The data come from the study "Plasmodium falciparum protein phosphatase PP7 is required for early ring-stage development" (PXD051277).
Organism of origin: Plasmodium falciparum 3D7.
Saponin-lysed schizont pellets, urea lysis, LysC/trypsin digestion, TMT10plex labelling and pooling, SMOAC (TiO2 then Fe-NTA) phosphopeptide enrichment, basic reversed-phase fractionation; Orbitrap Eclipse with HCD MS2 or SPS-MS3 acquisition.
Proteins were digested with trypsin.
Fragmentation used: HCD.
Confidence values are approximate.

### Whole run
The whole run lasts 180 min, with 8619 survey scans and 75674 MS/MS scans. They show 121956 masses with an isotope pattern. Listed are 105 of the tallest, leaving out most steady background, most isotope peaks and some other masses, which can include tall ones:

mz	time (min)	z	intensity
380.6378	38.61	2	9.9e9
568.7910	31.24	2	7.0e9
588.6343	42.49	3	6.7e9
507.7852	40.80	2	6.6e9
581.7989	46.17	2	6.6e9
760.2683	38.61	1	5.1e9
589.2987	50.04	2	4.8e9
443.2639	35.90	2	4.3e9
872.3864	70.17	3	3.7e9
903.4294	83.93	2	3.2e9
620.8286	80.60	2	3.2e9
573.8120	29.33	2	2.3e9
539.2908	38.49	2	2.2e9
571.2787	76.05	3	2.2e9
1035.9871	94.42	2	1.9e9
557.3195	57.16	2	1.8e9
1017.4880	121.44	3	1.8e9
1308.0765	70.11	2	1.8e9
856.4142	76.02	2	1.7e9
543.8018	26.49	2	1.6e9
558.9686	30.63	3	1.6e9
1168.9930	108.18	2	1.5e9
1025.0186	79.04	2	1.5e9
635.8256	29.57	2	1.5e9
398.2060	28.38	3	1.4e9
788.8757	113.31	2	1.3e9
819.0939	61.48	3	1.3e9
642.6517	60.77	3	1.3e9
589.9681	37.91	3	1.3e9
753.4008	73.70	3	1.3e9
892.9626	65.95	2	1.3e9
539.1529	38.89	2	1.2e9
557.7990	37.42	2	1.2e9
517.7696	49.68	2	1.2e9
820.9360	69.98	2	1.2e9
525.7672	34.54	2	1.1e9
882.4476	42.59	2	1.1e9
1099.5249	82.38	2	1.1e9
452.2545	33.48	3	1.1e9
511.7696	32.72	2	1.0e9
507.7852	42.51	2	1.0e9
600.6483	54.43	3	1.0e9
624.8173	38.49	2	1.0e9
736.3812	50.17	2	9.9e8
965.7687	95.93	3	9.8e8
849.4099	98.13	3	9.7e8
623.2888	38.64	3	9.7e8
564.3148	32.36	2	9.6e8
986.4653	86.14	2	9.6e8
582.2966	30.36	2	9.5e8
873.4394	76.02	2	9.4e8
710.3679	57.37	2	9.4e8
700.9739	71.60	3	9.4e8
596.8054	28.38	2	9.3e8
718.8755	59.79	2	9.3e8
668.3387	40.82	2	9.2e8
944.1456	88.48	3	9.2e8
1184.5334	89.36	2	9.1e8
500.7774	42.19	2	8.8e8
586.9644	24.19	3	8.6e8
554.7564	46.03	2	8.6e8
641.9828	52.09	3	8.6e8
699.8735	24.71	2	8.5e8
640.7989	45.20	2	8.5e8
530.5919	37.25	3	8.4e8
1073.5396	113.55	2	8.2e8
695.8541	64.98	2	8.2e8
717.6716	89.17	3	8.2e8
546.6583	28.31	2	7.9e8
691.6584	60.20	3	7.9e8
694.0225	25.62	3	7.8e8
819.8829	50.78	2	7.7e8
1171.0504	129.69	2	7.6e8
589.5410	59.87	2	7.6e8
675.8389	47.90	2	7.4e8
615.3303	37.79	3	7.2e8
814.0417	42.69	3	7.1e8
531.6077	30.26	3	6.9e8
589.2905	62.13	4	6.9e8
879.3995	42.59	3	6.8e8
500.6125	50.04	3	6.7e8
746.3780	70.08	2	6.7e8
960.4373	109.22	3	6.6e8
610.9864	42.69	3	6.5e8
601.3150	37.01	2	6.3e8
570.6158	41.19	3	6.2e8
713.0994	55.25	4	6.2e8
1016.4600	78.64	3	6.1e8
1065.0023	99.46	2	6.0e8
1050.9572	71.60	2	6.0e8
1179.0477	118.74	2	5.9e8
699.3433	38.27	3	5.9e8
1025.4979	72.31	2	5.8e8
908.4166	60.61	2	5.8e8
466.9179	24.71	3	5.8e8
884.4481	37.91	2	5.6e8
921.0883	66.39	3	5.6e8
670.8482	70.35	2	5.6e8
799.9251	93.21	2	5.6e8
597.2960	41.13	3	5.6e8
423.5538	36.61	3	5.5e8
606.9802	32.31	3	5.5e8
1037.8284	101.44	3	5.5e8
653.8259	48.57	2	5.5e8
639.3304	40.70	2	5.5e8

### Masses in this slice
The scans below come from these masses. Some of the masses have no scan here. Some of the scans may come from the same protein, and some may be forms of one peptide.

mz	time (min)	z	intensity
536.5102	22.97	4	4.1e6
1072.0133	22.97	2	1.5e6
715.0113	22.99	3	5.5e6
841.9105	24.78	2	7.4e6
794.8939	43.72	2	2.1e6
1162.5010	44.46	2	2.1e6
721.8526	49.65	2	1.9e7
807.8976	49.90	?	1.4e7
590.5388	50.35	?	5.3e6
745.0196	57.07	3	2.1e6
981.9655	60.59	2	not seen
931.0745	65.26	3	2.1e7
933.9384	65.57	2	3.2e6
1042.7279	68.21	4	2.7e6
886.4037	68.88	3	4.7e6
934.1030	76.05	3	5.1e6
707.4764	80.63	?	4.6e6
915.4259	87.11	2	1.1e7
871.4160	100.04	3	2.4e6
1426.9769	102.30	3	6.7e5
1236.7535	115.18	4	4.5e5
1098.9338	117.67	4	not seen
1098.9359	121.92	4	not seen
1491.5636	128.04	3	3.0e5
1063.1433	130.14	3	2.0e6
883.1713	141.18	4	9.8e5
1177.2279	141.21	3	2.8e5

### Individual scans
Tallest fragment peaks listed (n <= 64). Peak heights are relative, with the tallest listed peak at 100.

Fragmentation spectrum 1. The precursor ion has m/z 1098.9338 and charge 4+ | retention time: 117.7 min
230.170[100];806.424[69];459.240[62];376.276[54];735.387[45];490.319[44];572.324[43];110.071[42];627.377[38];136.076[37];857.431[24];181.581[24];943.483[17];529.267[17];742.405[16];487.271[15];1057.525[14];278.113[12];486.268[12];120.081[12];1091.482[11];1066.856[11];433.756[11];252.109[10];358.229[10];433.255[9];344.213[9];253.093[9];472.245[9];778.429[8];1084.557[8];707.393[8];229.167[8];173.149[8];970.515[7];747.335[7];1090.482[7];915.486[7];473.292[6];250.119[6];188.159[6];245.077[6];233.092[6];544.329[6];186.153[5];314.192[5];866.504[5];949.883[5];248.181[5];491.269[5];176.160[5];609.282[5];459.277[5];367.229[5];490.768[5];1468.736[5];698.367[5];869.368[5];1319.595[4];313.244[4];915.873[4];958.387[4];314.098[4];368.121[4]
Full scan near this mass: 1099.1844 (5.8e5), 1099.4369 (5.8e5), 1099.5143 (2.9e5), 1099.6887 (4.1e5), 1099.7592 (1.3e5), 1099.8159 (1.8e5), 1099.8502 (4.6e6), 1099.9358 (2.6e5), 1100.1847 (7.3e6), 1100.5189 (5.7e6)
What each peak is: 376.276 is y1 +K[TMT6plex], 490.319 is y2 +N, 627.377 is y3 +H, 314.192 is y3 2+, 742.405 is y4 +D, 857.431 is y5 +D, 970.515 is y6 +I, 1084.557 is y7 +N, 344.213 is b1 +[TMT6plex]-N, 459.240 is b2 +D, 572.324 is b3 +I, 735.387 is b4 +Y, 806.424 is b5 +A, 943.483 is b6 +H, 472.245 is b6 2+, 1057.525 is b7 +N, 529.267 is b7 2+, 609.282 is b8 2+ +C[Carbamidomethyl], 473.292 is y2-NH3, 544.329 is a3, 707.393 is a4, 778.429 is a5, 915.486 is a6, 245.077 is internal-DE, 250.119 is internal-YN-CO, 252.109 is internal-HN, 253.093 is internal-DH, 278.113 is internal-YN, 368.121 is internal-DDH, 110.071 is imm H, 120.081 is imm F, 136.076 is imm Y, 230.170 is tag ion
Proposed peptides:
1) [TMT6plex]-NDIYAHNC[Carbamidomethyl]S[Phospho]NS[Phospho]DEDS[Phospho]IYNYFSDNTNIDDHNK[TMT6plex] - 5%
2) [TMT6plex]-NDIYAHNC[Carbamidomethyl]SNS[Phospho]DEDS[Phospho]IYNYFS[Phospho]DNTNIDDHNK[TMT6plex] - 5%
3) [TMT6plex]-NDIYAHNC[Carbamidomethyl]S[Phospho]NSDEDS[Phospho]IYNYFS[Phospho]DNTNIDDHNK[TMT6plex] - 5%
4) [TMT6plex]-NDIYAHNC[Carbamidomethyl]S[Phospho]NS[Phospho]DEDSIYNYFS[Phospho]DNTNIDDHNK[TMT6plex] - 5%
The fragments leave the site open.
Protein: Rhoptry protein RHOP148 (PF3D7_1366400, A0A5K1K9G4), if the peptide is right

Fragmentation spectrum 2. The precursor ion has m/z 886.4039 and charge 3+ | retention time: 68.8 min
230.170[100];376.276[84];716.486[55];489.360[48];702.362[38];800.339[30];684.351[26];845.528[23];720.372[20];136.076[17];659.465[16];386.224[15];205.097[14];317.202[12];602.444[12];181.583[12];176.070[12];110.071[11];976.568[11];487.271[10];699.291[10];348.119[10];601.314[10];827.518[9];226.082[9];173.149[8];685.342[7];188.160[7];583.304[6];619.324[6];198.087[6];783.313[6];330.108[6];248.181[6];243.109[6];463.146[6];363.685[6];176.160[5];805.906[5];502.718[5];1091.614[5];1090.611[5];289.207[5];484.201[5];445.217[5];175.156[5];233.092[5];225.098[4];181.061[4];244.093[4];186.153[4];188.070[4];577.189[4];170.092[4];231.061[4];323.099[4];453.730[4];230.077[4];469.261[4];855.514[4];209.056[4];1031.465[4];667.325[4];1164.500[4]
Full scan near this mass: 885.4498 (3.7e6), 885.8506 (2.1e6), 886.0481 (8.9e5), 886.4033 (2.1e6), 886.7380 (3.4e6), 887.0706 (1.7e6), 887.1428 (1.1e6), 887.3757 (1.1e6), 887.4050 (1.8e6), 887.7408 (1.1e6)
What each peak is: nothing assigned
Proposed peptides: not identified

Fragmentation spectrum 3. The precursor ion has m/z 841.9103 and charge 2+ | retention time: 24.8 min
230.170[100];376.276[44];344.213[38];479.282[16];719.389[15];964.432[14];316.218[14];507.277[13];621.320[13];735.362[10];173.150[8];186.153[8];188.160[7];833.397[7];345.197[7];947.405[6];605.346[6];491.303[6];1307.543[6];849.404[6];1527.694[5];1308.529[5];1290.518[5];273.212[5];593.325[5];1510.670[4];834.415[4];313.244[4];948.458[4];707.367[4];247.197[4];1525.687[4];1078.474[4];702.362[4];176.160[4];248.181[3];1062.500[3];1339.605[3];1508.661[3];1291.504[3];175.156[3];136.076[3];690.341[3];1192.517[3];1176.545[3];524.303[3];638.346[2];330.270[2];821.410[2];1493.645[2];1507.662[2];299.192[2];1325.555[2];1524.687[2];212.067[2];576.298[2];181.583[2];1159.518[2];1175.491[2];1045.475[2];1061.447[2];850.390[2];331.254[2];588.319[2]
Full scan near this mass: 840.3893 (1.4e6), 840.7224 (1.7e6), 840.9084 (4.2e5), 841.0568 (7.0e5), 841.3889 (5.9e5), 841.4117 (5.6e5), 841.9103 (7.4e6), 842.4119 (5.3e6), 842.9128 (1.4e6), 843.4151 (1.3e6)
What each peak is: 376.276 is y1 +K[TMT6plex], 491.303 is y2 +D, 605.346 is y3 +N, 719.389 is y4 +N, 834.415 is y5 +D, 948.458 is y6 +N, 1062.500 is y7 +N, 1176.545 is y8 +N, 1339.605 is y9 +Y, 344.213 is b1 +[TMT6plex]-N, 507.277 is b2 +Y, 621.320 is b3 +N, 735.362 is b4 +N, 849.404 is b5 +N, 964.432 is b6 +D, 1078.474 is b7 +N, 1192.517 is b8 +N, 1307.543 is b9 +D, 588.319 is y3-NH3, 702.362 is y4-NH3, 1045.475 is y7-NH3, 1159.518 is y8-NH3, 947.405 is b6-NH3, 1061.447 is b7-NH3, 1175.491 is b8-NH3, 1290.518 is b9-NH3, 316.218 is a1, 479.282 is a2, 593.325 is a3, 707.367 is a4, 821.410 is a5, 833.397 is precursor-NH3 2+, 136.076 is imm Y, 230.170 is tag ion
Proposed peptides:
1) [TMT6plex]-NYNNNDNNDK[TMT6plex] - 99%
Protein: Calponin homology domain-containing protein, putative (PF3D7_1447800, Q8IKZ7)

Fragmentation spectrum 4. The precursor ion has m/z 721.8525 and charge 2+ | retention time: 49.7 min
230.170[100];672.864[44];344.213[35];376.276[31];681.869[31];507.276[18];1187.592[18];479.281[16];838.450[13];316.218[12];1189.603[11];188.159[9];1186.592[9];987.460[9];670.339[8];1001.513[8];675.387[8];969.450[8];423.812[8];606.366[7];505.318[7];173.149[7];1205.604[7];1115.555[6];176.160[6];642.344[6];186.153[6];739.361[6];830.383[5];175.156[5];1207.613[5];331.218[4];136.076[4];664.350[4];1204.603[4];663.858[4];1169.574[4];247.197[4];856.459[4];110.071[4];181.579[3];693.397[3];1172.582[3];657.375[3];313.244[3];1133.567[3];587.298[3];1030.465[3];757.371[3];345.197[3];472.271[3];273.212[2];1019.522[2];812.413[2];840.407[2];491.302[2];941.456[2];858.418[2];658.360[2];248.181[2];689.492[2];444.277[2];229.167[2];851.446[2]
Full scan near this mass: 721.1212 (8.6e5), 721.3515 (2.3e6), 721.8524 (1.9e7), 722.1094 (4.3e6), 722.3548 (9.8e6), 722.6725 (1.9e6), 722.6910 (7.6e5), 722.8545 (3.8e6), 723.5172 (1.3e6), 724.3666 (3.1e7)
What each peak is: 376.276 is y1 +K[TMT6plex], 505.318 is y2 +E, 606.366 is y3 +T, 344.213 is b1 +[TMT6plex]-N, 507.276 is b2 +Y, 670.339 is b3 +Y, 675.387 is y4-H3PO4, 838.450 is y5-H3PO4, 1001.513 is y6-H3PO4, 739.361 is b4-H3PO4, 840.407 is b5-H3PO4, 969.450 is b6-H3PO4, 316.218 is a1, 479.281 is a2, 642.344 is a3, 672.864 is precursor-H3PO4 2+, 136.076 is imm Y, 230.170 is tag ion
Proposed peptides:
1) [TMT6plex]-NYYS[Phospho]TEK[TMT6plex] - 90%
2) [TMT6plex]-NYYST[Phospho]EK[TMT6plex] - 5%
The fragments leave the site open.
Protein: Rhoptry protein RHOP148 (PF3D7_1366400, A0A5K1K9G4)

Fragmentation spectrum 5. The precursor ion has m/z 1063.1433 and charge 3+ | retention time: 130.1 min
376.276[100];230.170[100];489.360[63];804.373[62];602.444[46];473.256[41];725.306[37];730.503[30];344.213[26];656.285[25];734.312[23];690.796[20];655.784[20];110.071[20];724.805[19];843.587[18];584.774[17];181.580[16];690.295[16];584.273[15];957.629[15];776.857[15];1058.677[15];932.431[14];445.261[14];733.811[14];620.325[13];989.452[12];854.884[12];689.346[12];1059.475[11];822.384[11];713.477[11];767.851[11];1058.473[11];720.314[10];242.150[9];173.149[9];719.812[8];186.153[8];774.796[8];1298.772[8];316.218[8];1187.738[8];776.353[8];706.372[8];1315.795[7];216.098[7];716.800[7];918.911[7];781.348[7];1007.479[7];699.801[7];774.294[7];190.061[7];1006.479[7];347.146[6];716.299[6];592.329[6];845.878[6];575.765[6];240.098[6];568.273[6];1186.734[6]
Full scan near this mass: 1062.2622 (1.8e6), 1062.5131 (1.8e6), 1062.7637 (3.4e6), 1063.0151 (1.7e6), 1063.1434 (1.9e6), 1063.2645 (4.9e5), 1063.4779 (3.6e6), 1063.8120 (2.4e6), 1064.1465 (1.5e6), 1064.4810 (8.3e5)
What each peak is: 376.276 is y1 +K[TMT6plex], 489.360 is y2 +L, 602.444 is y3 +L, 730.503 is y4 +Q, 843.587 is y5 +L, 957.629 is y6 +N, 1058.677 is y7 +T, 1186.734 is y8 +Q, 1007.479 is y14 2+, 344.213 is b1 +[TMT6plex]-N, 473.256 is b2 +E, 620.325 is b3 +F, 713.477 is y4-NH3, 689.346 is b4-H3PO4, 804.373 is b5-H3PO4, 932.431 is b6-H3PO4, 989.452 is b7-H3PO4, 316.218 is a1, 445.261 is a2, 592.329 is a3, 216.098 is internal-TN, 242.150 is internal-IQ, 110.071 is imm H, 230.170 is tag ion, 1187.738 is y8 M+1
Proposed peptides:
1) [TMT6plex]-NEFS[Phospho]DQGSHDS[Phospho]S[Phospho]IQQTNLQLLK[TMT6plex] - 45%
2) [TMT6plex]-NEFS[Phospho]DQGS[Phospho]HDS[Phospho]SIQQTNLQLLK[TMT6plex] - 25%
3) [TMT6plex]-NEFS[Phospho]DQGS[Phospho]HDSS[Phospho]IQQTNLQLLK[TMT6plex] - 20%
4) [TMT6plex]-NEFSDQGS[Phospho]HDS[Phospho]S[Phospho]IQQTNLQLLK[TMT6plex] - 5%
The fragments leave the site open.
Protein: Calponin homology domain-containing protein, putative (PF3D7_1447800, Q8IKZ7)

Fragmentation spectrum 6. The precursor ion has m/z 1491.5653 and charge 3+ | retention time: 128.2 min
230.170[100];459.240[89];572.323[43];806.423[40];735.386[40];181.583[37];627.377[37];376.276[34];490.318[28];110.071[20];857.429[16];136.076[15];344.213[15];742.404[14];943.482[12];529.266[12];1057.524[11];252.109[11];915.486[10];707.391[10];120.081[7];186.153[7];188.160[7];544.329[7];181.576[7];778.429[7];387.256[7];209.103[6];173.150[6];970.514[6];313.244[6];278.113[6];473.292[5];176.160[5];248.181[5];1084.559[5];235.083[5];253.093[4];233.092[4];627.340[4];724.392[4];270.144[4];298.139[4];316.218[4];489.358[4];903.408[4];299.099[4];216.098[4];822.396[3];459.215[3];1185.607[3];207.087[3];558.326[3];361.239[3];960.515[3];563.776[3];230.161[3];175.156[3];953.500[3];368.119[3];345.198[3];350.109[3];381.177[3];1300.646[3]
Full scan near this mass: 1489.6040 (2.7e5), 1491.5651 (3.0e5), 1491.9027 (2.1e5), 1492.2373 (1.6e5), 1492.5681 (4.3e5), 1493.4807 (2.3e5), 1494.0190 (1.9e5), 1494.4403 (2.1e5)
What each peak is: 376.276 is y1 +K[TMT6plex], 490.318 is y2 +N, 627.377 is y3 +H, 742.404 is y4 +D, 857.429 is y5 +D, 970.514 is y6 +I, 1084.559 is y7 +N, 1185.607 is y8 +T, 344.213 is b1 +[TMT6plex]-N, 459.240 is b2 +D, 572.323 is b3 +I, 735.386 is b4 +Y, 806.423 is b5 +A, 943.482 is b6 +H, 1057.524 is b7 +N, 529.266 is b7 2+, 473.292 is y2-NH3, 724.392 is y4-H2O, 316.218 is a1, 544.329 is a3, 707.391 is a4, 778.429 is a5, 915.486 is a6, 209.103 is internal-AH, 216.098 is internal-NT, 252.109 is internal-HN, 253.093 is internal-DH, 278.113 is internal-YN, 368.119 is internal-DDH, 110.071 is imm H, 120.081 is imm F, 136.076 is imm Y, 230.170 is tag ion
Proposed peptides:
1) [TMT6plex]-NDIYAHNC[Carbamidomethyl]S[Phospho]NS[Phospho]DEDS[Phospho]IYNYFS[Phospho]DNTNIDDHNK[TMT6plex] - 15%
2) [TMT6plex]-NDIYAHNC[Carbamidomethyl]S[Phospho]NS[Phospho]DEDSIYNY[Phospho]FS[Phospho]DNTNIDDHNK[TMT6plex] - 10%
3) [TMT6plex]-NDIYAHNC[Carbamidomethyl]S[Phospho]NSDEDS[Phospho]IYNY[Phospho]FS[Phospho]DNTNIDDHNK[TMT6plex] - 10%
4) [TMT6plex]-NDIYAHNC[Carbamidomethyl]S[Phospho]NS[Phospho]DEDSIY[Phospho]NYFS[Phospho]DNTNIDDHNK[TMT6plex] - 5%
The fragments leave the site open.
Protein: Rhoptry protein RHOP148 (PF3D7_1366400, A0A5K1K9G4), if the peptide is right

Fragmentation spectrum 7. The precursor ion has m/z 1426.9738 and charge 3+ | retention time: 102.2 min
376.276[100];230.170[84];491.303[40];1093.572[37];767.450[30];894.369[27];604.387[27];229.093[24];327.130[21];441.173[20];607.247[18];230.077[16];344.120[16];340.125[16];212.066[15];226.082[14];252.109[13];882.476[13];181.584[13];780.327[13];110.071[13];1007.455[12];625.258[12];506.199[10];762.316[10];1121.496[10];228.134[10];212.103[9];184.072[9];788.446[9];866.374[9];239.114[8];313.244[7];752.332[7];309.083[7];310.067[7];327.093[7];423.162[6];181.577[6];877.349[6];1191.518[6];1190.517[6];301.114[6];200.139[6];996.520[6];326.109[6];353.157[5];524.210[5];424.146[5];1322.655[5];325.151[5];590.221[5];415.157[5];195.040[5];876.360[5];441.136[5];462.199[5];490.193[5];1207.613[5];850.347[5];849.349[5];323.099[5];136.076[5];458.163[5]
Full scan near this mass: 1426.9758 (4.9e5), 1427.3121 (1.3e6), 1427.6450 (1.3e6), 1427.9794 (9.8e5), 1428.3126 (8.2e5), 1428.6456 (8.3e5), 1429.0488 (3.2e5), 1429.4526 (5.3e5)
What each peak is: 376.276 is y1 +K[TMT6plex], 491.303 is y2 +D, 604.387 is y3 +L, 767.450 is y4 +Y, 882.476 is y5 +D, 996.520 is y6 +N, 1093.572 is y7 +P, 1207.613 is y8 +N, 226.082 is b2-H3PO4, 340.125 is b3-H3PO4, 441.173 is b4-H3PO4, 780.327 is b7-H3PO4, 894.369 is b8-H3PO4, 1007.455 is b9-H3PO4, 1121.496 is b10-H3PO4, 200.139 is internal-NI-CO, 212.103 is internal-NP, 228.134 is internal-NI, 229.093 is internal-NN, 230.077 is internal-ND, 239.114 is internal-TH, 252.109 is internal-HN, 301.114 is internal-NDA, 327.130 is internal-PND, 344.120 is internal-NND, 353.157 is internal-THN, 415.157 is internal-NNDA, 458.163 is internal-NNND, 490.193 is internal-PNDY, 110.071 is imm H, 136.076 is imm Y, 230.170 is tag ion
Proposed peptides:
1) [Acetyl]-S[Phospho]NNTTTHNINSINNVNNNDNINNDALNNPNDYLDK[TMT6plex] - 85%
Protein: U1 small nuclear ribonucleoprotein A, putative (PF3D7_1306900, C0H5A4)

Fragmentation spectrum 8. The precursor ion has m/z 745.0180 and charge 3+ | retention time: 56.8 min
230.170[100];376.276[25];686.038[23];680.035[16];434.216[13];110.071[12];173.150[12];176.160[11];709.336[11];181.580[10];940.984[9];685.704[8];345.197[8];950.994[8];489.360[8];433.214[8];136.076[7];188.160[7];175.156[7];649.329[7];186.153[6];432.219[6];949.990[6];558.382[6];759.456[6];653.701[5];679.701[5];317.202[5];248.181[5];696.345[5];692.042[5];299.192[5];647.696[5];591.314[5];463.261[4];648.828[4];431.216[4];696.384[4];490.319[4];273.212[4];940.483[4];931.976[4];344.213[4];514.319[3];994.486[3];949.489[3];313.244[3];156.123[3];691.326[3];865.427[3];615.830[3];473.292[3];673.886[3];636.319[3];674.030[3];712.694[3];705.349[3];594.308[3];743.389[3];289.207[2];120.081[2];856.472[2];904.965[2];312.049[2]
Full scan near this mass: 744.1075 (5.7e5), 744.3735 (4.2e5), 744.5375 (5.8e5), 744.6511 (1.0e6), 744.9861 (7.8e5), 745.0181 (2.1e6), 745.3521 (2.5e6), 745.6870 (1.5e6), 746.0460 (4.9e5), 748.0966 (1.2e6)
What each peak is: 376.276 is y1 +K[TMT6plex], 489.360 is y2 +L, 317.202 is b1 +[TMT6plex]-S, 594.308 is b3 +YN, 709.336 is b4 +D, 591.314 is b6 2+ +K[TMT6plex]D, 648.828 is b7 2+ +D, 558.382 is y3-H3PO4, 691.326 is b4-H2O, 289.207 is a1, 136.076 is imm Y, 230.170 is tag ion, 649.329 is b7 2+ M+1
Proposed peptides:
1) [TMT6plex]-SYNDK[TMT6plex]DDS[Phospho]NS[Phospho]LK[TMT6plex] - 99%
Protein: Rhoptry protein RHOP148 (PF3D7_1366400, A0A5K1K9G4)

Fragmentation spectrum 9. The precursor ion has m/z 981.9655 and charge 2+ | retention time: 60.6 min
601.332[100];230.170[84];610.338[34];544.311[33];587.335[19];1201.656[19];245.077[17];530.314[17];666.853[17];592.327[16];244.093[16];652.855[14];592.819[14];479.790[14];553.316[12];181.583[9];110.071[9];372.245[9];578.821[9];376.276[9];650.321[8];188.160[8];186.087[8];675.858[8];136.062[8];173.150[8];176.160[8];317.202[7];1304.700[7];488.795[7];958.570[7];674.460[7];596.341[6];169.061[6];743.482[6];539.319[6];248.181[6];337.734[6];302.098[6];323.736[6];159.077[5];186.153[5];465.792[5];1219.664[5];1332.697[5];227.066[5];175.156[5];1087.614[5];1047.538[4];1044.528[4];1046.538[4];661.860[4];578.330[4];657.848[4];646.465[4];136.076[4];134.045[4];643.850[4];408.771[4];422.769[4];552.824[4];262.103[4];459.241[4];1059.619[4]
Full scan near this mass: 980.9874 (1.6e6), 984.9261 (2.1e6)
What each peak is: 134.045 is y1 +D, 262.103 is y2 +Q, 317.202 is b1 +[TMT6plex]-S, 674.460 is b2 +K[TMT6plex], 650.321 is b7 2+, 244.093 is y2-H2O, 245.077 is y2-NH3, 302.098 is y3-NH3, 743.482 is b3-H3PO4, 958.570 is b5-H3PO4, 1087.614 is b6-H3PO4, 544.311 is b6-H3PO4 2+, 1201.656 is b7-H3PO4, 601.332 is b7-H3PO4 2+, 1332.697 is b8-H3PO4, 666.853 is b8-H3PO4 2+, 646.465 is a2, 230.170 is tag ion
Proposed peptides:
1) [TMT6plex]-SK[TMT6plex]S[Phospho]TNENMITGQD - 95%
Protein: Calponin homology domain-containing protein, putative (PF3D7_1447800, Q8IKZ7)

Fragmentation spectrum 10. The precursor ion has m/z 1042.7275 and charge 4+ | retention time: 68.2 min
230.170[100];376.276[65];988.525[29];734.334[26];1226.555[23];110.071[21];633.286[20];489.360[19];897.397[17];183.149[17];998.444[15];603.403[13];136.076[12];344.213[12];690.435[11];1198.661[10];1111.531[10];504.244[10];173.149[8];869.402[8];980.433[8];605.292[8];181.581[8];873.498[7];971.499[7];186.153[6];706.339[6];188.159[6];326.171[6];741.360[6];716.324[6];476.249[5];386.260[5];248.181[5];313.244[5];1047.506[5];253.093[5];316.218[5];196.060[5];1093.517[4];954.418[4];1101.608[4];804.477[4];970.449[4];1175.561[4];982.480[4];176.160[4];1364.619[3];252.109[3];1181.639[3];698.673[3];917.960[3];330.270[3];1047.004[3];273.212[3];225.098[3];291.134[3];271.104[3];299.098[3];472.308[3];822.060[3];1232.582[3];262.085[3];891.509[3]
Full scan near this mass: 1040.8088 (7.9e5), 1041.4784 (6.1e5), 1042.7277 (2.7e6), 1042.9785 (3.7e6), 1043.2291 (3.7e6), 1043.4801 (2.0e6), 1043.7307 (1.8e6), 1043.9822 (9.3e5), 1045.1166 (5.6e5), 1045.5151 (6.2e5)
What each peak is: 376.276 is y1 +K[TMT6plex], 489.360 is y2 +I, 603.403 is y3 +N, 690.435 is y4 +S, 804.477 is y5 +N, 706.339 is y10 2+, 344.213 is b1 +[TMT6plex]-N, 504.244 is b2 +C[Carbamidomethyl], 633.286 is b3 +E, 734.334 is b4 +T, 897.397 is b5 +Y, 998.444 is b6 +T, 1111.531 is b7 +I, 1226.555 is b8 +D, 917.960 is b11 2+ +HNK[TMT6plex], 982.480 is b12 2+ +E, 1047.004 is b13 2+ +E, 873.498 is y6-H3PO4, 988.525 is y7-H3PO4, 1101.608 is y8-H3PO4, 1198.661 is y9-H3PO4, 716.324 is b4-H2O, 980.433 is b6-H2O, 1093.517 is b7-H2O, 316.218 is a1, 476.249 is a2, 605.292 is a3, 869.402 is a5, 970.449 is a6, 225.098 is internal-DH-CO, 252.109 is internal-HN, 253.093 is internal-DH, 262.085 is internal-NM[Oxidation], 326.171 is internal-DPI, 472.308 is internal-NK[TMT6plex], 110.071 is imm H, 136.076 is imm Y, 230.170 is tag ion, 1047.506 is b13 2+ M+1
Proposed peptides:
1) [TMT6plex]-NC[Carbamidomethyl]ETYTIDHNK[TMT6plex]EEQQNM[Oxidation]M[Oxidation]DPIDS[Phospho]NSNIK[TMT6plex] - 99%
Protein: Calponin homology domain-containing protein, putative (PF3D7_1447800, Q8IKZ7)

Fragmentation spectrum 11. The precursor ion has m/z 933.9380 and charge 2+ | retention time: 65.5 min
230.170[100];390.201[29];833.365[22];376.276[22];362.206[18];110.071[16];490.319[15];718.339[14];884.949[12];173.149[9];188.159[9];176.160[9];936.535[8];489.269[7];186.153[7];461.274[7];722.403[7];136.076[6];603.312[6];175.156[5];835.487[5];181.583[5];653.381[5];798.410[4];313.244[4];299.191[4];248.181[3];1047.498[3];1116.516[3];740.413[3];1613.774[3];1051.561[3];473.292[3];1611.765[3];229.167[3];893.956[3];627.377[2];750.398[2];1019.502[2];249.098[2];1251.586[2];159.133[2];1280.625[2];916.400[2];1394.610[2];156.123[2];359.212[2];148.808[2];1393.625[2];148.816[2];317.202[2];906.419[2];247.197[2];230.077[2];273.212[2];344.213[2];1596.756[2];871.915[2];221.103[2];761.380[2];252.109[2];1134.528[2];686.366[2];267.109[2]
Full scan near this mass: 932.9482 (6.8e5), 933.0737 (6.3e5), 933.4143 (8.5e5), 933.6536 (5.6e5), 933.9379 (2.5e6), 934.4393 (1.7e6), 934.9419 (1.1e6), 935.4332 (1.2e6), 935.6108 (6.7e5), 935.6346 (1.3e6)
What each peak is: 376.276 is y1 +K[TMT6plex], 490.319 is y2 +N, 653.381 is y3 +Y, 390.201 is b1 +[TMT6plex]-C[Carbamidomethyl], 489.269 is b2 +V, 603.312 is b3 +N, 718.339 is b4 +D, 833.365 is b5 +D, 1047.498 is b7 +TI, 473.292 is y2-NH3, 722.403 is y4-H3PO4, 835.487 is y5-H3PO4, 936.535 is y6-H3PO4, 1051.561 is y7-H3PO4, 1280.625 is y9-H3PO4, 916.400 is b6-H2O, 1116.516 is b8-H3PO4, 1393.625 is b10-H3PO4, 362.206 is a1, 461.274 is a2, 1019.502 is a7, 884.949 is precursor-H3PO4 2+, 230.077 is internal-ND, 136.076 is imm Y, 230.170 is tag ion
Proposed peptides:
1) [TMT6plex]-C[Carbamidomethyl]VNDDTIS[Phospho]YNK[TMT6plex] - 98%
Protein: Calponin homology domain-containing protein, putative (PF3D7_1447800, Q8IKZ7)

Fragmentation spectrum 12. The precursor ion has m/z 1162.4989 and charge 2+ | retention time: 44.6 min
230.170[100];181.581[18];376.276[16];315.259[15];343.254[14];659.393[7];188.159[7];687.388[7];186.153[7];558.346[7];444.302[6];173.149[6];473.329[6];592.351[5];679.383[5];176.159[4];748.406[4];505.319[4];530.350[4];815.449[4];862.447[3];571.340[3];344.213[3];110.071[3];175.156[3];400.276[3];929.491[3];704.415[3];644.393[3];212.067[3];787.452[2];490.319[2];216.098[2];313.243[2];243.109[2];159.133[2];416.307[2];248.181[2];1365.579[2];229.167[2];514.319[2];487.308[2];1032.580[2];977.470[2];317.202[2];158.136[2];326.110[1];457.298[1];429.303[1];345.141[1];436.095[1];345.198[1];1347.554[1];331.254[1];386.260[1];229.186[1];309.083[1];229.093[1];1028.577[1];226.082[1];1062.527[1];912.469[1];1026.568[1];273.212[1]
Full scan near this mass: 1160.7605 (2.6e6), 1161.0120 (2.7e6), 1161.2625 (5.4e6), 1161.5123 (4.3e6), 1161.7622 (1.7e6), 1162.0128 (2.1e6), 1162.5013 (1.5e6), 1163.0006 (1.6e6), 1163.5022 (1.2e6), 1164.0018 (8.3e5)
What each peak is: 376.276 is y1 +K[TMT6plex], 505.319 is y2 +E, 592.351 is y3 +S, 679.383 is y4 +S, 343.254 is b1 +[TMT6plex]-L, 444.302 is b2 +T, 558.346 is b3 +N, 687.388 is b4 +E, 815.449 is b5 +Q, 929.491 is b6 +N, 487.308 is y2-H2O, 748.406 is y5-H3PO4, 862.447 is y6-H3PO4, 977.470 is y7-H3PO4, 912.469 is b6-NH3, 1347.554 is b9-NH3, 315.259 is a1, 416.307 is a2, 530.350 is a3, 659.393 is a4, 787.452 is a5, 345.141 is internal-TNE, 436.095 is internal-C[Carbamidomethyl]C[Carbamidomethyl]D, 230.170 is tag ion
Proposed peptides:
1) [TMT6plex]-LTNEQNC[Carbamidomethyl]C[Carbamidomethyl]DNS[Phospho]SSEK[TMT6plex] - 95%
Protein: Rhoptry protein RHOP148 (PF3D7_1366400, A0A5K1K9G4)

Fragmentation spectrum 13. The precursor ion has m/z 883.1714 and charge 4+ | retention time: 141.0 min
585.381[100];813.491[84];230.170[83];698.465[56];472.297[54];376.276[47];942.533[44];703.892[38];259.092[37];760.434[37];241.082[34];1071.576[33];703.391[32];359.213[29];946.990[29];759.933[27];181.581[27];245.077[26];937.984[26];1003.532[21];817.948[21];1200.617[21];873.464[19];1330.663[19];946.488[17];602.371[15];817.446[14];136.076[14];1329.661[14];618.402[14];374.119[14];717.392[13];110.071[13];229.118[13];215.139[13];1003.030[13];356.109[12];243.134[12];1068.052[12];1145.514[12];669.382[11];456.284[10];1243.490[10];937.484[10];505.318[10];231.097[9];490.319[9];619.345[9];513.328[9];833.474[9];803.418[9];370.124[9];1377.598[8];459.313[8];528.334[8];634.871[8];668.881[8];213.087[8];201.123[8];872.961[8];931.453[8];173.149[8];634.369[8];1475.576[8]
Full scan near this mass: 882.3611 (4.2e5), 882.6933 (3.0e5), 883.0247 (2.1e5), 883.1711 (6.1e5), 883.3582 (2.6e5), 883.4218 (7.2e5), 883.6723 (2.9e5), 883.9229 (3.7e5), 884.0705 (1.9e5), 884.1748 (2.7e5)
What each peak is: 376.276 is y1 +K[TMT6plex], 505.318 is y2 +E, 618.402 is y3 +L, 456.284 is y5 2+ +HR, 634.369 is y8 2+ +NEI, 359.213 is b1 +[TMT6plex]-E, 472.297 is b2 +L, 585.381 is b3 +I, 698.465 is b4 +I, 813.491 is b5 +D, 942.533 is b6 +E, 1071.576 is b7 +E, 1200.617 is b8 +E, 1329.661 is b9 +E, 668.881 is y9-H3PO4 2+, 356.109 is internal-DEE-H2O, 374.119 is internal-DEE, 110.071 is imm H, 230.170 is tag ion, 634.871 is y8 2+ M+1, 669.382 is y9-H3PO4 2+ M+1, 1330.663 is b9 M+1
Proposed peptides:
1) [TMT6plex]-ELIIDEEEELEEDIS[Phospho]S[Phospho]NEIHRLEK[TMT6plex] - 99%
Protein: Calponin homology domain-containing protein, putative (PF3D7_1447800, Q8IKZ7)

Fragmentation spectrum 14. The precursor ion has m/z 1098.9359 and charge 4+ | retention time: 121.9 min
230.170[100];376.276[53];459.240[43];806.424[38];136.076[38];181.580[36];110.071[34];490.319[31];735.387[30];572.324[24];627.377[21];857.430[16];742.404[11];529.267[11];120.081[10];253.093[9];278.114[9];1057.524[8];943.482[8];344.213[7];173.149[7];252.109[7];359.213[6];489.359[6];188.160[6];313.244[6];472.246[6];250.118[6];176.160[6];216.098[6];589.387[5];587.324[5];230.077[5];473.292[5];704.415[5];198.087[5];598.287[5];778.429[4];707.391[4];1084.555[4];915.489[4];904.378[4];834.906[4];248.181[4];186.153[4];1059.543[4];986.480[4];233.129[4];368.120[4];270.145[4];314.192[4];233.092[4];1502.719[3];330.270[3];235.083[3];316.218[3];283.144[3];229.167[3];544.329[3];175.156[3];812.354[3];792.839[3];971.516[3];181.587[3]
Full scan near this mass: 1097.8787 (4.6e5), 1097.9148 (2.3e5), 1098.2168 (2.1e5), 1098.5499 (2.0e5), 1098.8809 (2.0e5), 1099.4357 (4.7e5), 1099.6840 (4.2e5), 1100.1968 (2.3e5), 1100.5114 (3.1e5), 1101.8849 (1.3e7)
What each peak is: nothing assigned
Proposed peptides: no peptide assigned

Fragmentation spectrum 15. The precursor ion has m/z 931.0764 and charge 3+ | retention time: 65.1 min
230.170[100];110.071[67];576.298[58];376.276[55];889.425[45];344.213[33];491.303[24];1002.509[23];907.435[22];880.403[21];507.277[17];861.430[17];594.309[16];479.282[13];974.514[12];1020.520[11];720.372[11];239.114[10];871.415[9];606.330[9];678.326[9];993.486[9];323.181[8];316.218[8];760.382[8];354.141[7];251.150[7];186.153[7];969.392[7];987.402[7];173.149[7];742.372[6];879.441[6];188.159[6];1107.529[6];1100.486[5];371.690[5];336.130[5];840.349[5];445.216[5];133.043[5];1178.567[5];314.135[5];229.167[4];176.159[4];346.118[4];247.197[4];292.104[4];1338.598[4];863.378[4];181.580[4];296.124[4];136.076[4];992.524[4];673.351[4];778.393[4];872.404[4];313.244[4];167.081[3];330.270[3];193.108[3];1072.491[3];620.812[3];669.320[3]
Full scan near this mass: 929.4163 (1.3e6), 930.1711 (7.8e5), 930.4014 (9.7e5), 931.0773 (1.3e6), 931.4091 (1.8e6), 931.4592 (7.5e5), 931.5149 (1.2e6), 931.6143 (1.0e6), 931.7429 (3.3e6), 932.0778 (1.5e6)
What each peak is: 376.276 is y1 +K[TMT6plex], 491.303 is y2 +D, 606.330 is y3 +D, 720.372 is y4 +N, 880.403 is y5 +C[Carbamidomethyl], 993.486 is y6 +I, 1107.529 is y7 +N, 1178.567 is y8 +A, 344.213 is b1 +[TMT6plex]-N, 507.277 is b2 +Y, 987.402 is b6, 1100.486 is b7 +I, 1338.598 is b9 +HT, 863.378 is y5-NH3, 576.298 is b3-H3PO4, 673.351 is b4-H3PO4, 760.382 is b5-H3PO4, 840.349 is b5-H2O, 889.425 is b6-H3PO4, 969.392 is b6-H2O, 1002.509 is b7-H3PO4, 620.812 is b9-H3PO4 2+, 678.326 is b10-H3PO4 2+, 316.218 is a1, 479.282 is a2, 1072.491 is a7, 239.114 is internal-HT, 251.150 is internal-IH, 296.124 is internal-PSE-H2O, 314.135 is internal-PSE, 336.130 is internal-HTD-H2O, 346.118 is internal-C[Carbamidomethyl]AN, 354.141 is internal-HTD, 110.071 is imm H, 133.043 is imm C(cam), 136.076 is imm Y, 230.170 is tag ion
Proposed peptides:
1) [TMT6plex]-NYS[Phospho]PSEIHTDC[Carbamidomethyl]ANIC[Carbamidomethyl]NDDK[TMT6plex] - 80%
2) [TMT6plex]-NYSPS[Phospho]EIHTDC[Carbamidomethyl]ANIC[Carbamidomethyl]NDDK[TMT6plex] - 20%
The fragments leave the site open.
Protein: Rhoptry protein RHOP148 (PF3D7_1366400, A0A5K1K9G4)

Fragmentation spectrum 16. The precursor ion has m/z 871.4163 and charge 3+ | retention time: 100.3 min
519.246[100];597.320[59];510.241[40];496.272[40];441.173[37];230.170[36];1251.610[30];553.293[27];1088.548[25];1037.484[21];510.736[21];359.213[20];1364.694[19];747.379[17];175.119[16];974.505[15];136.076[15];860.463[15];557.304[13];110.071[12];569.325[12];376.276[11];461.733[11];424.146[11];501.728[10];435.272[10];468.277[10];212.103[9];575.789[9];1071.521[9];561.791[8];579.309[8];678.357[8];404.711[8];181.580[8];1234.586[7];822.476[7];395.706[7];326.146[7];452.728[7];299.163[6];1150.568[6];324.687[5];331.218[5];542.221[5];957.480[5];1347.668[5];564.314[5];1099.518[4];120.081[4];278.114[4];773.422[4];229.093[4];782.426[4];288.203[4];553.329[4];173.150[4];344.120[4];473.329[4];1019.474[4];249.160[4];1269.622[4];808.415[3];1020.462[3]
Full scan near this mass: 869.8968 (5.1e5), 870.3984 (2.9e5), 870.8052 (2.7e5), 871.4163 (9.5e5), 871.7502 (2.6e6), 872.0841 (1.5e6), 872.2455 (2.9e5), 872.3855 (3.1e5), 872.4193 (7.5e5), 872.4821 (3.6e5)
What each peak is: 175.119 is y1 +R, 288.203 is y2 +I, 435.272 is y3 +F, 564.314 is y4 +E, 678.357 is y5 +N, 359.213 is b1 +[TMT6plex]-E, 496.272 is b2 +H, 597.320 is b3 +T, 299.163 is b3 2+, 808.415 is b5 +PN, 404.711 is b5 2+, 461.733 is b6 2+ +N, 1037.484 is b7 +D, 519.246 is b7 2+, 1150.568 is b8 +I, 575.789 is b8 2+, 747.379 is y6-H3PO4, 860.463 is y7-H3PO4, 974.505 is y8-H3PO4, 1088.548 is y9-H3PO4, 1251.610 is y10-H3PO4, 1364.694 is y11-H3PO4, 579.309 is b3-H2O, 395.706 is b5-H2O 2+, 452.728 is b6-H2O 2+, 1019.474 is b7-H2O, 1020.462 is b7-NH3, 510.241 is b7-H2O 2+, 510.736 is b7-NH3 2+, 331.218 is a1, 468.277 is a2, 569.325 is a3, 212.103 is internal-PN, 229.093 is internal-NN, 278.114 is internal-YN, 326.146 is internal-PNN, 344.120 is internal-NND, 441.173 is internal-PNND, 110.071 is imm H, 120.081 is imm F, 136.076 is imm Y, 230.170 is tag ion
Proposed peptides:
1) [TMT6plex]-EHTPNNDILYNNIS[Phospho]NEFIR - 99%
Protein: Calponin homology domain-containing protein, putative (PF3D7_1447800, Q8IKZ7)

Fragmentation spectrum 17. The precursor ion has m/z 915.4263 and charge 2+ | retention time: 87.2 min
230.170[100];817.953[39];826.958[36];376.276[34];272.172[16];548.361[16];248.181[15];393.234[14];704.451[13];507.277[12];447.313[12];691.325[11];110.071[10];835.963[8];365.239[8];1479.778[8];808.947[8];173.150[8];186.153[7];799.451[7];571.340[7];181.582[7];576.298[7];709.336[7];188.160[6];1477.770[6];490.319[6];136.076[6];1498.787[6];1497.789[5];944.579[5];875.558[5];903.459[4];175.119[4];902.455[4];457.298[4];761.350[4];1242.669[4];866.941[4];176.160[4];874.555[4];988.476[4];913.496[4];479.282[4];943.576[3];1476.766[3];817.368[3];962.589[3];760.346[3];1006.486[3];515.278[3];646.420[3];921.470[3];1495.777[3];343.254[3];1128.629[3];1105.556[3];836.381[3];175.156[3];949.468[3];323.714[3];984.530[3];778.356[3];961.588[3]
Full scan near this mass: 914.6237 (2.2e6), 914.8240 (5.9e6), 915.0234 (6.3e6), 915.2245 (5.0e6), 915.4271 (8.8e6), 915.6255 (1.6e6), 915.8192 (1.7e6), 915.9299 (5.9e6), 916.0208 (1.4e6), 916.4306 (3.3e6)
What each peak is: 376.276 is y1 +K[TMT6plex], 447.313 is y2 +A, 548.361 is y3 +T, 704.451 is y5 +GV, 874.555 is y7 +GI, 393.234 is b1 +[TMT6plex]-Y, 507.277 is b2 +N, 943.576 is y8-H3PO4, 576.298 is b3-H3PO4, 691.325 is b4-H3PO4, 365.239 is a1, 479.282 is a2, 136.076 is imm Y, 230.170 is tag ion
Proposed peptides:
1) [TMT6plex]-YNS[Phospho]DS[Phospho]GIGVTAK[TMT6plex] - 99%
Protein: Rhoptry protein RHOP148 (PF3D7_1366400, A0A5K1K9G4)

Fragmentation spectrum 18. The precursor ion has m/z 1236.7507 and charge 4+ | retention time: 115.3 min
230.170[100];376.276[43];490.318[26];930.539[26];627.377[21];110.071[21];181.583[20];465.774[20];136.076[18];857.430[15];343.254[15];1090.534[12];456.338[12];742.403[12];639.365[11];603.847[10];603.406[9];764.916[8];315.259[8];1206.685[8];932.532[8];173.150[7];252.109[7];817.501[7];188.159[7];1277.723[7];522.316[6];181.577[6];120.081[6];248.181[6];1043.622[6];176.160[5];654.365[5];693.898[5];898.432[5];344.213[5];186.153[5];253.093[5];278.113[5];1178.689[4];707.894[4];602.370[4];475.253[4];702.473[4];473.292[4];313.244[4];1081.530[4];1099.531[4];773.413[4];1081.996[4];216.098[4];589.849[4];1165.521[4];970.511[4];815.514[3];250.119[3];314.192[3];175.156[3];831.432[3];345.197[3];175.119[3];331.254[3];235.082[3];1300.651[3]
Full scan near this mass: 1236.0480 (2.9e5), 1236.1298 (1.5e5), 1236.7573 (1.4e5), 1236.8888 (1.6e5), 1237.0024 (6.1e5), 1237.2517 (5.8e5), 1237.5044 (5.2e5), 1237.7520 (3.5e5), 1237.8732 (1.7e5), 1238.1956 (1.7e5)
What each peak is: nothing assigned
Proposed peptides: unassigned

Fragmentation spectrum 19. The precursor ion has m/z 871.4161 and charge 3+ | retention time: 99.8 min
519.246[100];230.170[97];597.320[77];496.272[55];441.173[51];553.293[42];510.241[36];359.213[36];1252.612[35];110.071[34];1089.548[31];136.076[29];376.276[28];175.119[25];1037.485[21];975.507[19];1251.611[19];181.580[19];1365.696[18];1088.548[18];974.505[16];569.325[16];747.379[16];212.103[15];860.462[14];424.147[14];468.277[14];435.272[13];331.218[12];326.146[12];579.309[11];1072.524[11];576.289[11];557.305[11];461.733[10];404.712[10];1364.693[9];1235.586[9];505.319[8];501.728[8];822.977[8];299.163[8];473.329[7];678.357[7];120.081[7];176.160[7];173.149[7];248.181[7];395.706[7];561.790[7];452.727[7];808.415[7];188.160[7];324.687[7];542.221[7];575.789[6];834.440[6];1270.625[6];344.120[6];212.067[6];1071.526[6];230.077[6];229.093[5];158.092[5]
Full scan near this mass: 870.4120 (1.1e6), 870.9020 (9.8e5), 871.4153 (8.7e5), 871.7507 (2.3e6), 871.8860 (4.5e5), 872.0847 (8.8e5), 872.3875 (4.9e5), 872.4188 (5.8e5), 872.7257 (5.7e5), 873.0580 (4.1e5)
Same precursor as scan 16. Shared peaks include scan 16's b5 2+, b6 2+, b7, b7 2+, b8 2+, y1, y3 and y5.
What each peak is: 175.119 is y1 +R, 435.272 is y3 +FI, 678.357 is y5 +NE, 359.213 is b1 +[TMT6plex]-E, 496.272 is b2 +H, 597.320 is b3 +T, 299.163 is b3 2+, 808.415 is b5 +PN, 404.712 is b5 2+, 461.733 is b6 2+ +N, 1037.485 is b7 +D, 519.246 is b7 2+, 575.789 is b8 2+ +I, 158.092 is y1-NH3, 747.379 is y6-H3PO4, 860.462 is y7-H3PO4, 974.505 is y8-H3PO4, 1088.548 is y9-H3PO4, 1251.611 is y10-H3PO4, 1364.693 is y11-H3PO4, 579.309 is b3-H2O, 395.706 is b5-H2O 2+, 452.727 is b6-H2O 2+, 510.241 is b7-H2O 2+, 331.218 is a1, 468.277 is a2, 569.325 is a3, 212.103 is internal-PN, 229.093 is internal-NN, 230.077 is internal-ND, 326.146 is internal-PNN, 344.120 is internal-NND, 441.173 is internal-PNND, 110.071 is imm H, 120.081 is imm F, 136.076 is imm Y, 230.170 is tag ion, 975.507 is y8-H3PO4 M+1
Proposed peptides:
1) [TMT6plex]-EHTPNNDILYNNIS[Phospho]NEFIR - 99%
Protein: Calponin homology domain-containing protein, putative (PF3D7_1447800, Q8IKZ7)

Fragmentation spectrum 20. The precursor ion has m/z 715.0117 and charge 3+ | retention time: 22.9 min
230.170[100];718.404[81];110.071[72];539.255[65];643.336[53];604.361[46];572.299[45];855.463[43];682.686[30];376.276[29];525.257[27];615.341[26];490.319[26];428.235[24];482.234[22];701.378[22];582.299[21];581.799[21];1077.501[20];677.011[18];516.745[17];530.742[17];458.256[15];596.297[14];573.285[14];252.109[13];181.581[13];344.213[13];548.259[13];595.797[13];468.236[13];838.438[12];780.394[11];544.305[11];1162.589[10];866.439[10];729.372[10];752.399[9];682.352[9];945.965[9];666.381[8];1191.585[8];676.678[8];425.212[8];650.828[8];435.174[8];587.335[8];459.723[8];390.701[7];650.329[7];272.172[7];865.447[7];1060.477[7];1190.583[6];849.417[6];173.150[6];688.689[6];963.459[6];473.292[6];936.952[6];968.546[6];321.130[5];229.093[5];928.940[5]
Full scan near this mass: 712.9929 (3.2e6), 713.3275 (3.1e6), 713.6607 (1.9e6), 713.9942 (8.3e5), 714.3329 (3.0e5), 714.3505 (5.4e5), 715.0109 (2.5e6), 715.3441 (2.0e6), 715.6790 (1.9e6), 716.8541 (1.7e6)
What each peak is: 376.276 is y1 +K[TMT6plex], 490.319 is y2 +N, 604.361 is y3 +N, 718.404 is y4 +N, 855.463 is y5 +H, 428.235 is y5 2+, 968.546 is y6 +I, 344.213 is b1 +[TMT6plex]-N, 458.256 is b2 +N, 572.299 is b3 +N, 643.336 is b4 +A, 780.394 is b5 +H, 390.701 is b5 2+, 473.292 is y2-NH3, 587.335 is y3-NH3, 701.378 is y4-NH3, 838.438 is y5-NH3, 849.417 is b6-H3PO4, 425.212 is b6-H3PO4 2+, 963.459 is b7-H3PO4, 482.234 is b7-H3PO4 2+, 1077.501 is b8-H3PO4, 539.255 is b8-H3PO4 2+, 1190.583 is b9-H3PO4, 595.797 is b9-H3PO4 2+, 544.305 is a3, 615.341 is a4, 752.399 is a5, 682.352 is precursor-H3PO4 3+, 229.093 is internal-NN, 252.109 is internal-HN, 110.071 is imm H, 230.170 is tag ion, 596.297 is b9-H3PO4 2+ M+1, 1191.585 is b9-H3PO4 M+1
Proposed peptides:
1) [TMT6plex]-NNNAHS[Phospho]NNIHNNNK[TMT6plex] - 99%
Protein: Calponin homology domain-containing protein, putative (PF3D7_1447800, Q8IKZ7)

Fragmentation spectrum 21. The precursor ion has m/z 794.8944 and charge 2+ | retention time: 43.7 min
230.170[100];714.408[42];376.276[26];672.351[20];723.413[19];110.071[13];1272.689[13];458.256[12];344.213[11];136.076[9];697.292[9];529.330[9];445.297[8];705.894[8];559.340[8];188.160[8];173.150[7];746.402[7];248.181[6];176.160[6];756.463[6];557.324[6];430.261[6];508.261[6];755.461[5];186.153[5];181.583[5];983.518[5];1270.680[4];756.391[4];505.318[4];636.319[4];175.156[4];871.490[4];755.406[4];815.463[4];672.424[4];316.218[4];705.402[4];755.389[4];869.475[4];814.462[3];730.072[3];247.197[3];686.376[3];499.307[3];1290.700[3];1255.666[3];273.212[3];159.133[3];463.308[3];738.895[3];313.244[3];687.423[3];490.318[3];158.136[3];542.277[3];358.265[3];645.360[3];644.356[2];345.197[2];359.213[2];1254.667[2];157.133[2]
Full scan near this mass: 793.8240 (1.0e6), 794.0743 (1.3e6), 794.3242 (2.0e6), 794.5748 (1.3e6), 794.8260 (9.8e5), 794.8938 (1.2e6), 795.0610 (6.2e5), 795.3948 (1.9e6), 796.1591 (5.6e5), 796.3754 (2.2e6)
What each peak is: 376.276 is y1 +K[TMT6plex], 344.213 is b1 +[TMT6plex]-N, 458.256 is b2 +N, 557.324 is b3 +V, 672.351 is b4 +D, 358.265 is y1-H2O, 445.297 is y2-H3PO4, 559.340 is y3-H3PO4, 672.424 is y4-H3PO4, 755.389 is b5-CH4SO, 316.218 is a1, 430.261 is a2, 529.330 is a3, 644.356 is a4, 230.170 is tag ion
Proposed peptides:
1) [TMT6plex]-NNVDM[Oxidation]INS[Phospho]K[TMT6plex] - 99%
Protein: Calponin homology domain-containing protein, putative (PF3D7_1447800, Q8IKZ7)

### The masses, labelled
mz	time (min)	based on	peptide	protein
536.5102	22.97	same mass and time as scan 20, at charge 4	[TMT6plex]-NNNAHS[Phospho]NNIHNNNK[TMT6plex]	Calponin homology domain-containing protein, putative (Q8IKZ7)
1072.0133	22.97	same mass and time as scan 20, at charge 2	[TMT6plex]-NNNAHS[Phospho]NNIHNNNK[TMT6plex]	Calponin homology domain-containing protein, putative (Q8IKZ7)
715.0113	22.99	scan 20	[TMT6plex]-NNNAHS[Phospho]NNIHNNNK[TMT6plex]	Calponin homology domain-containing protein, putative (Q8IKZ7)
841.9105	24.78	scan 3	[TMT6plex]-NYNNNDNNDK[TMT6plex]	Calponin homology domain-containing protein, putative (Q8IKZ7)
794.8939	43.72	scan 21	[TMT6plex]-NNVDM[Oxidation]INS[Phospho]K[TMT6plex]	Calponin homology domain-containing protein, putative (Q8IKZ7)
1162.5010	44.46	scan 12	[TMT6plex]-LTNEQNC[Carbamidomethyl]C[Carbamidomethyl]DNS[Phospho]SSEK[TMT6plex]	Rhoptry protein RHOP148 (A0A5K1K9G4)
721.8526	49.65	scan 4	[TMT6plex]-NYYS[Phospho]TEK[TMT6plex] (site uncertain)	Rhoptry protein RHOP148 (A0A5K1K9G4)
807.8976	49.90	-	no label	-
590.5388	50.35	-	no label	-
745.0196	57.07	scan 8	[TMT6plex]-SYNDK[TMT6plex]DDS[Phospho]NS[Phospho]LK[TMT6plex]	Rhoptry protein RHOP148 (A0A5K1K9G4)
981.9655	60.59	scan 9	[TMT6plex]-SK[TMT6plex]S[Phospho]TNENMITGQD	Calponin homology domain-containing protein, putative (Q8IKZ7)
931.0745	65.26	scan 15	[TMT6plex]-NYS[Phospho]PSEIHTDC[Carbamidomethyl]ANIC[Carbamidomethyl]NDDK[TMT6plex] (site uncertain)	Rhoptry protein RHOP148 (A0A5K1K9G4)
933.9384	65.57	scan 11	[TMT6plex]-C[Carbamidomethyl]VNDDTIS[Phospho]YNK[TMT6plex]	Calponin homology domain-containing protein, putative (Q8IKZ7)
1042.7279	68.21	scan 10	[TMT6plex]-NC[Carbamidomethyl]ETYTIDHNK[TMT6plex]EEQQNM[Oxidation]M[Oxidation]DPIDS[Phospho]NSNIK[TMT6plex]	Calponin homology domain-containing protein, putative (Q8IKZ7)
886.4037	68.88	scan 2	no label	-
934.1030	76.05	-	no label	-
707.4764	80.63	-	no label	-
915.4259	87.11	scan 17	[TMT6plex]-YNS[Phospho]DS[Phospho]GIGVTAK[TMT6plex]	Rhoptry protein RHOP148 (A0A5K1K9G4)
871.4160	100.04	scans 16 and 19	[TMT6plex]-EHTPNNDILYNNIS[Phospho]NEFIR	Calponin homology domain-containing protein, putative (Q8IKZ7)
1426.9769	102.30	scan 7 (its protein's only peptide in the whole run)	[Acetyl]-S[Phospho]NNTTTHNINSINNVNNNDNINNDALNNPNDYLDK[TMT6plex]	U1 small nuclear ribonucleoprotein A, putative (C0H5A4) (rests on one peptide)
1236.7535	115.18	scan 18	no label	-
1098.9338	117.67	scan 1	[TMT6plex]-NDIYAHNC[Carbamidomethyl]S[Phospho]NS[Phospho]DEDS[Phospho]IYNYFSDNTNIDDHNK[TMT6plex] (only a guess)	Rhoptry protein RHOP148 (A0A5K1K9G4), if the peptide is right
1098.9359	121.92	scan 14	no label	-
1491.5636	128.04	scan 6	[TMT6plex]-NDIYAHNC[Carbamidomethyl]S[Phospho]NS[Phospho]DEDS[Phospho]IYNYFS[Phospho]DNTNIDDHNK[TMT6plex] (only a guess)	Rhoptry protein RHOP148 (A0A5K1K9G4), if the peptide is right
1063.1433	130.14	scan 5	[TMT6plex]-NEFS[Phospho]DQGSHDS[Phospho]S[Phospho]IQQTNLQLLK[TMT6plex] (site uncertain)	Calponin homology domain-containing protein, putative (Q8IKZ7)
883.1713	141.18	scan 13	[TMT6plex]-ELIIDEEEELEEDIS[Phospho]S[Phospho]NEIHRLEK[TMT6plex]	Calponin homology domain-containing protein, putative (Q8IKZ7)
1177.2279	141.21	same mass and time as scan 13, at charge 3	[TMT6plex]-ELIIDEEEELEEDIS[Phospho]S[Phospho]NEIHRLEK[TMT6plex]	Calponin homology domain-containing protein, putative (Q8IKZ7)

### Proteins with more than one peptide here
- Scans 3, 5, 9, 10, 11, 13, 16, 19, 20 and 21: 9 peptides of Calponin homology domain-containing protein, putative (PF3D7_1447800, Q8IKZ7). These scans cover residues 302-329, 385-395, 492-500, 853-871, 1066-1089, 1711-1734 and 1952-1986 of its 1986 residues.
- Scans 4, 8, 12, 15 and 17: 5 peptides of Rhoptry protein RHOP148 (PF3D7_1366400, A0A5K1K9G4). These scans cover residues 104-122, 217-228, 443-449, 911-922 and 943-957 of its 1262 residues. Scans 1 and 6 may belong here too.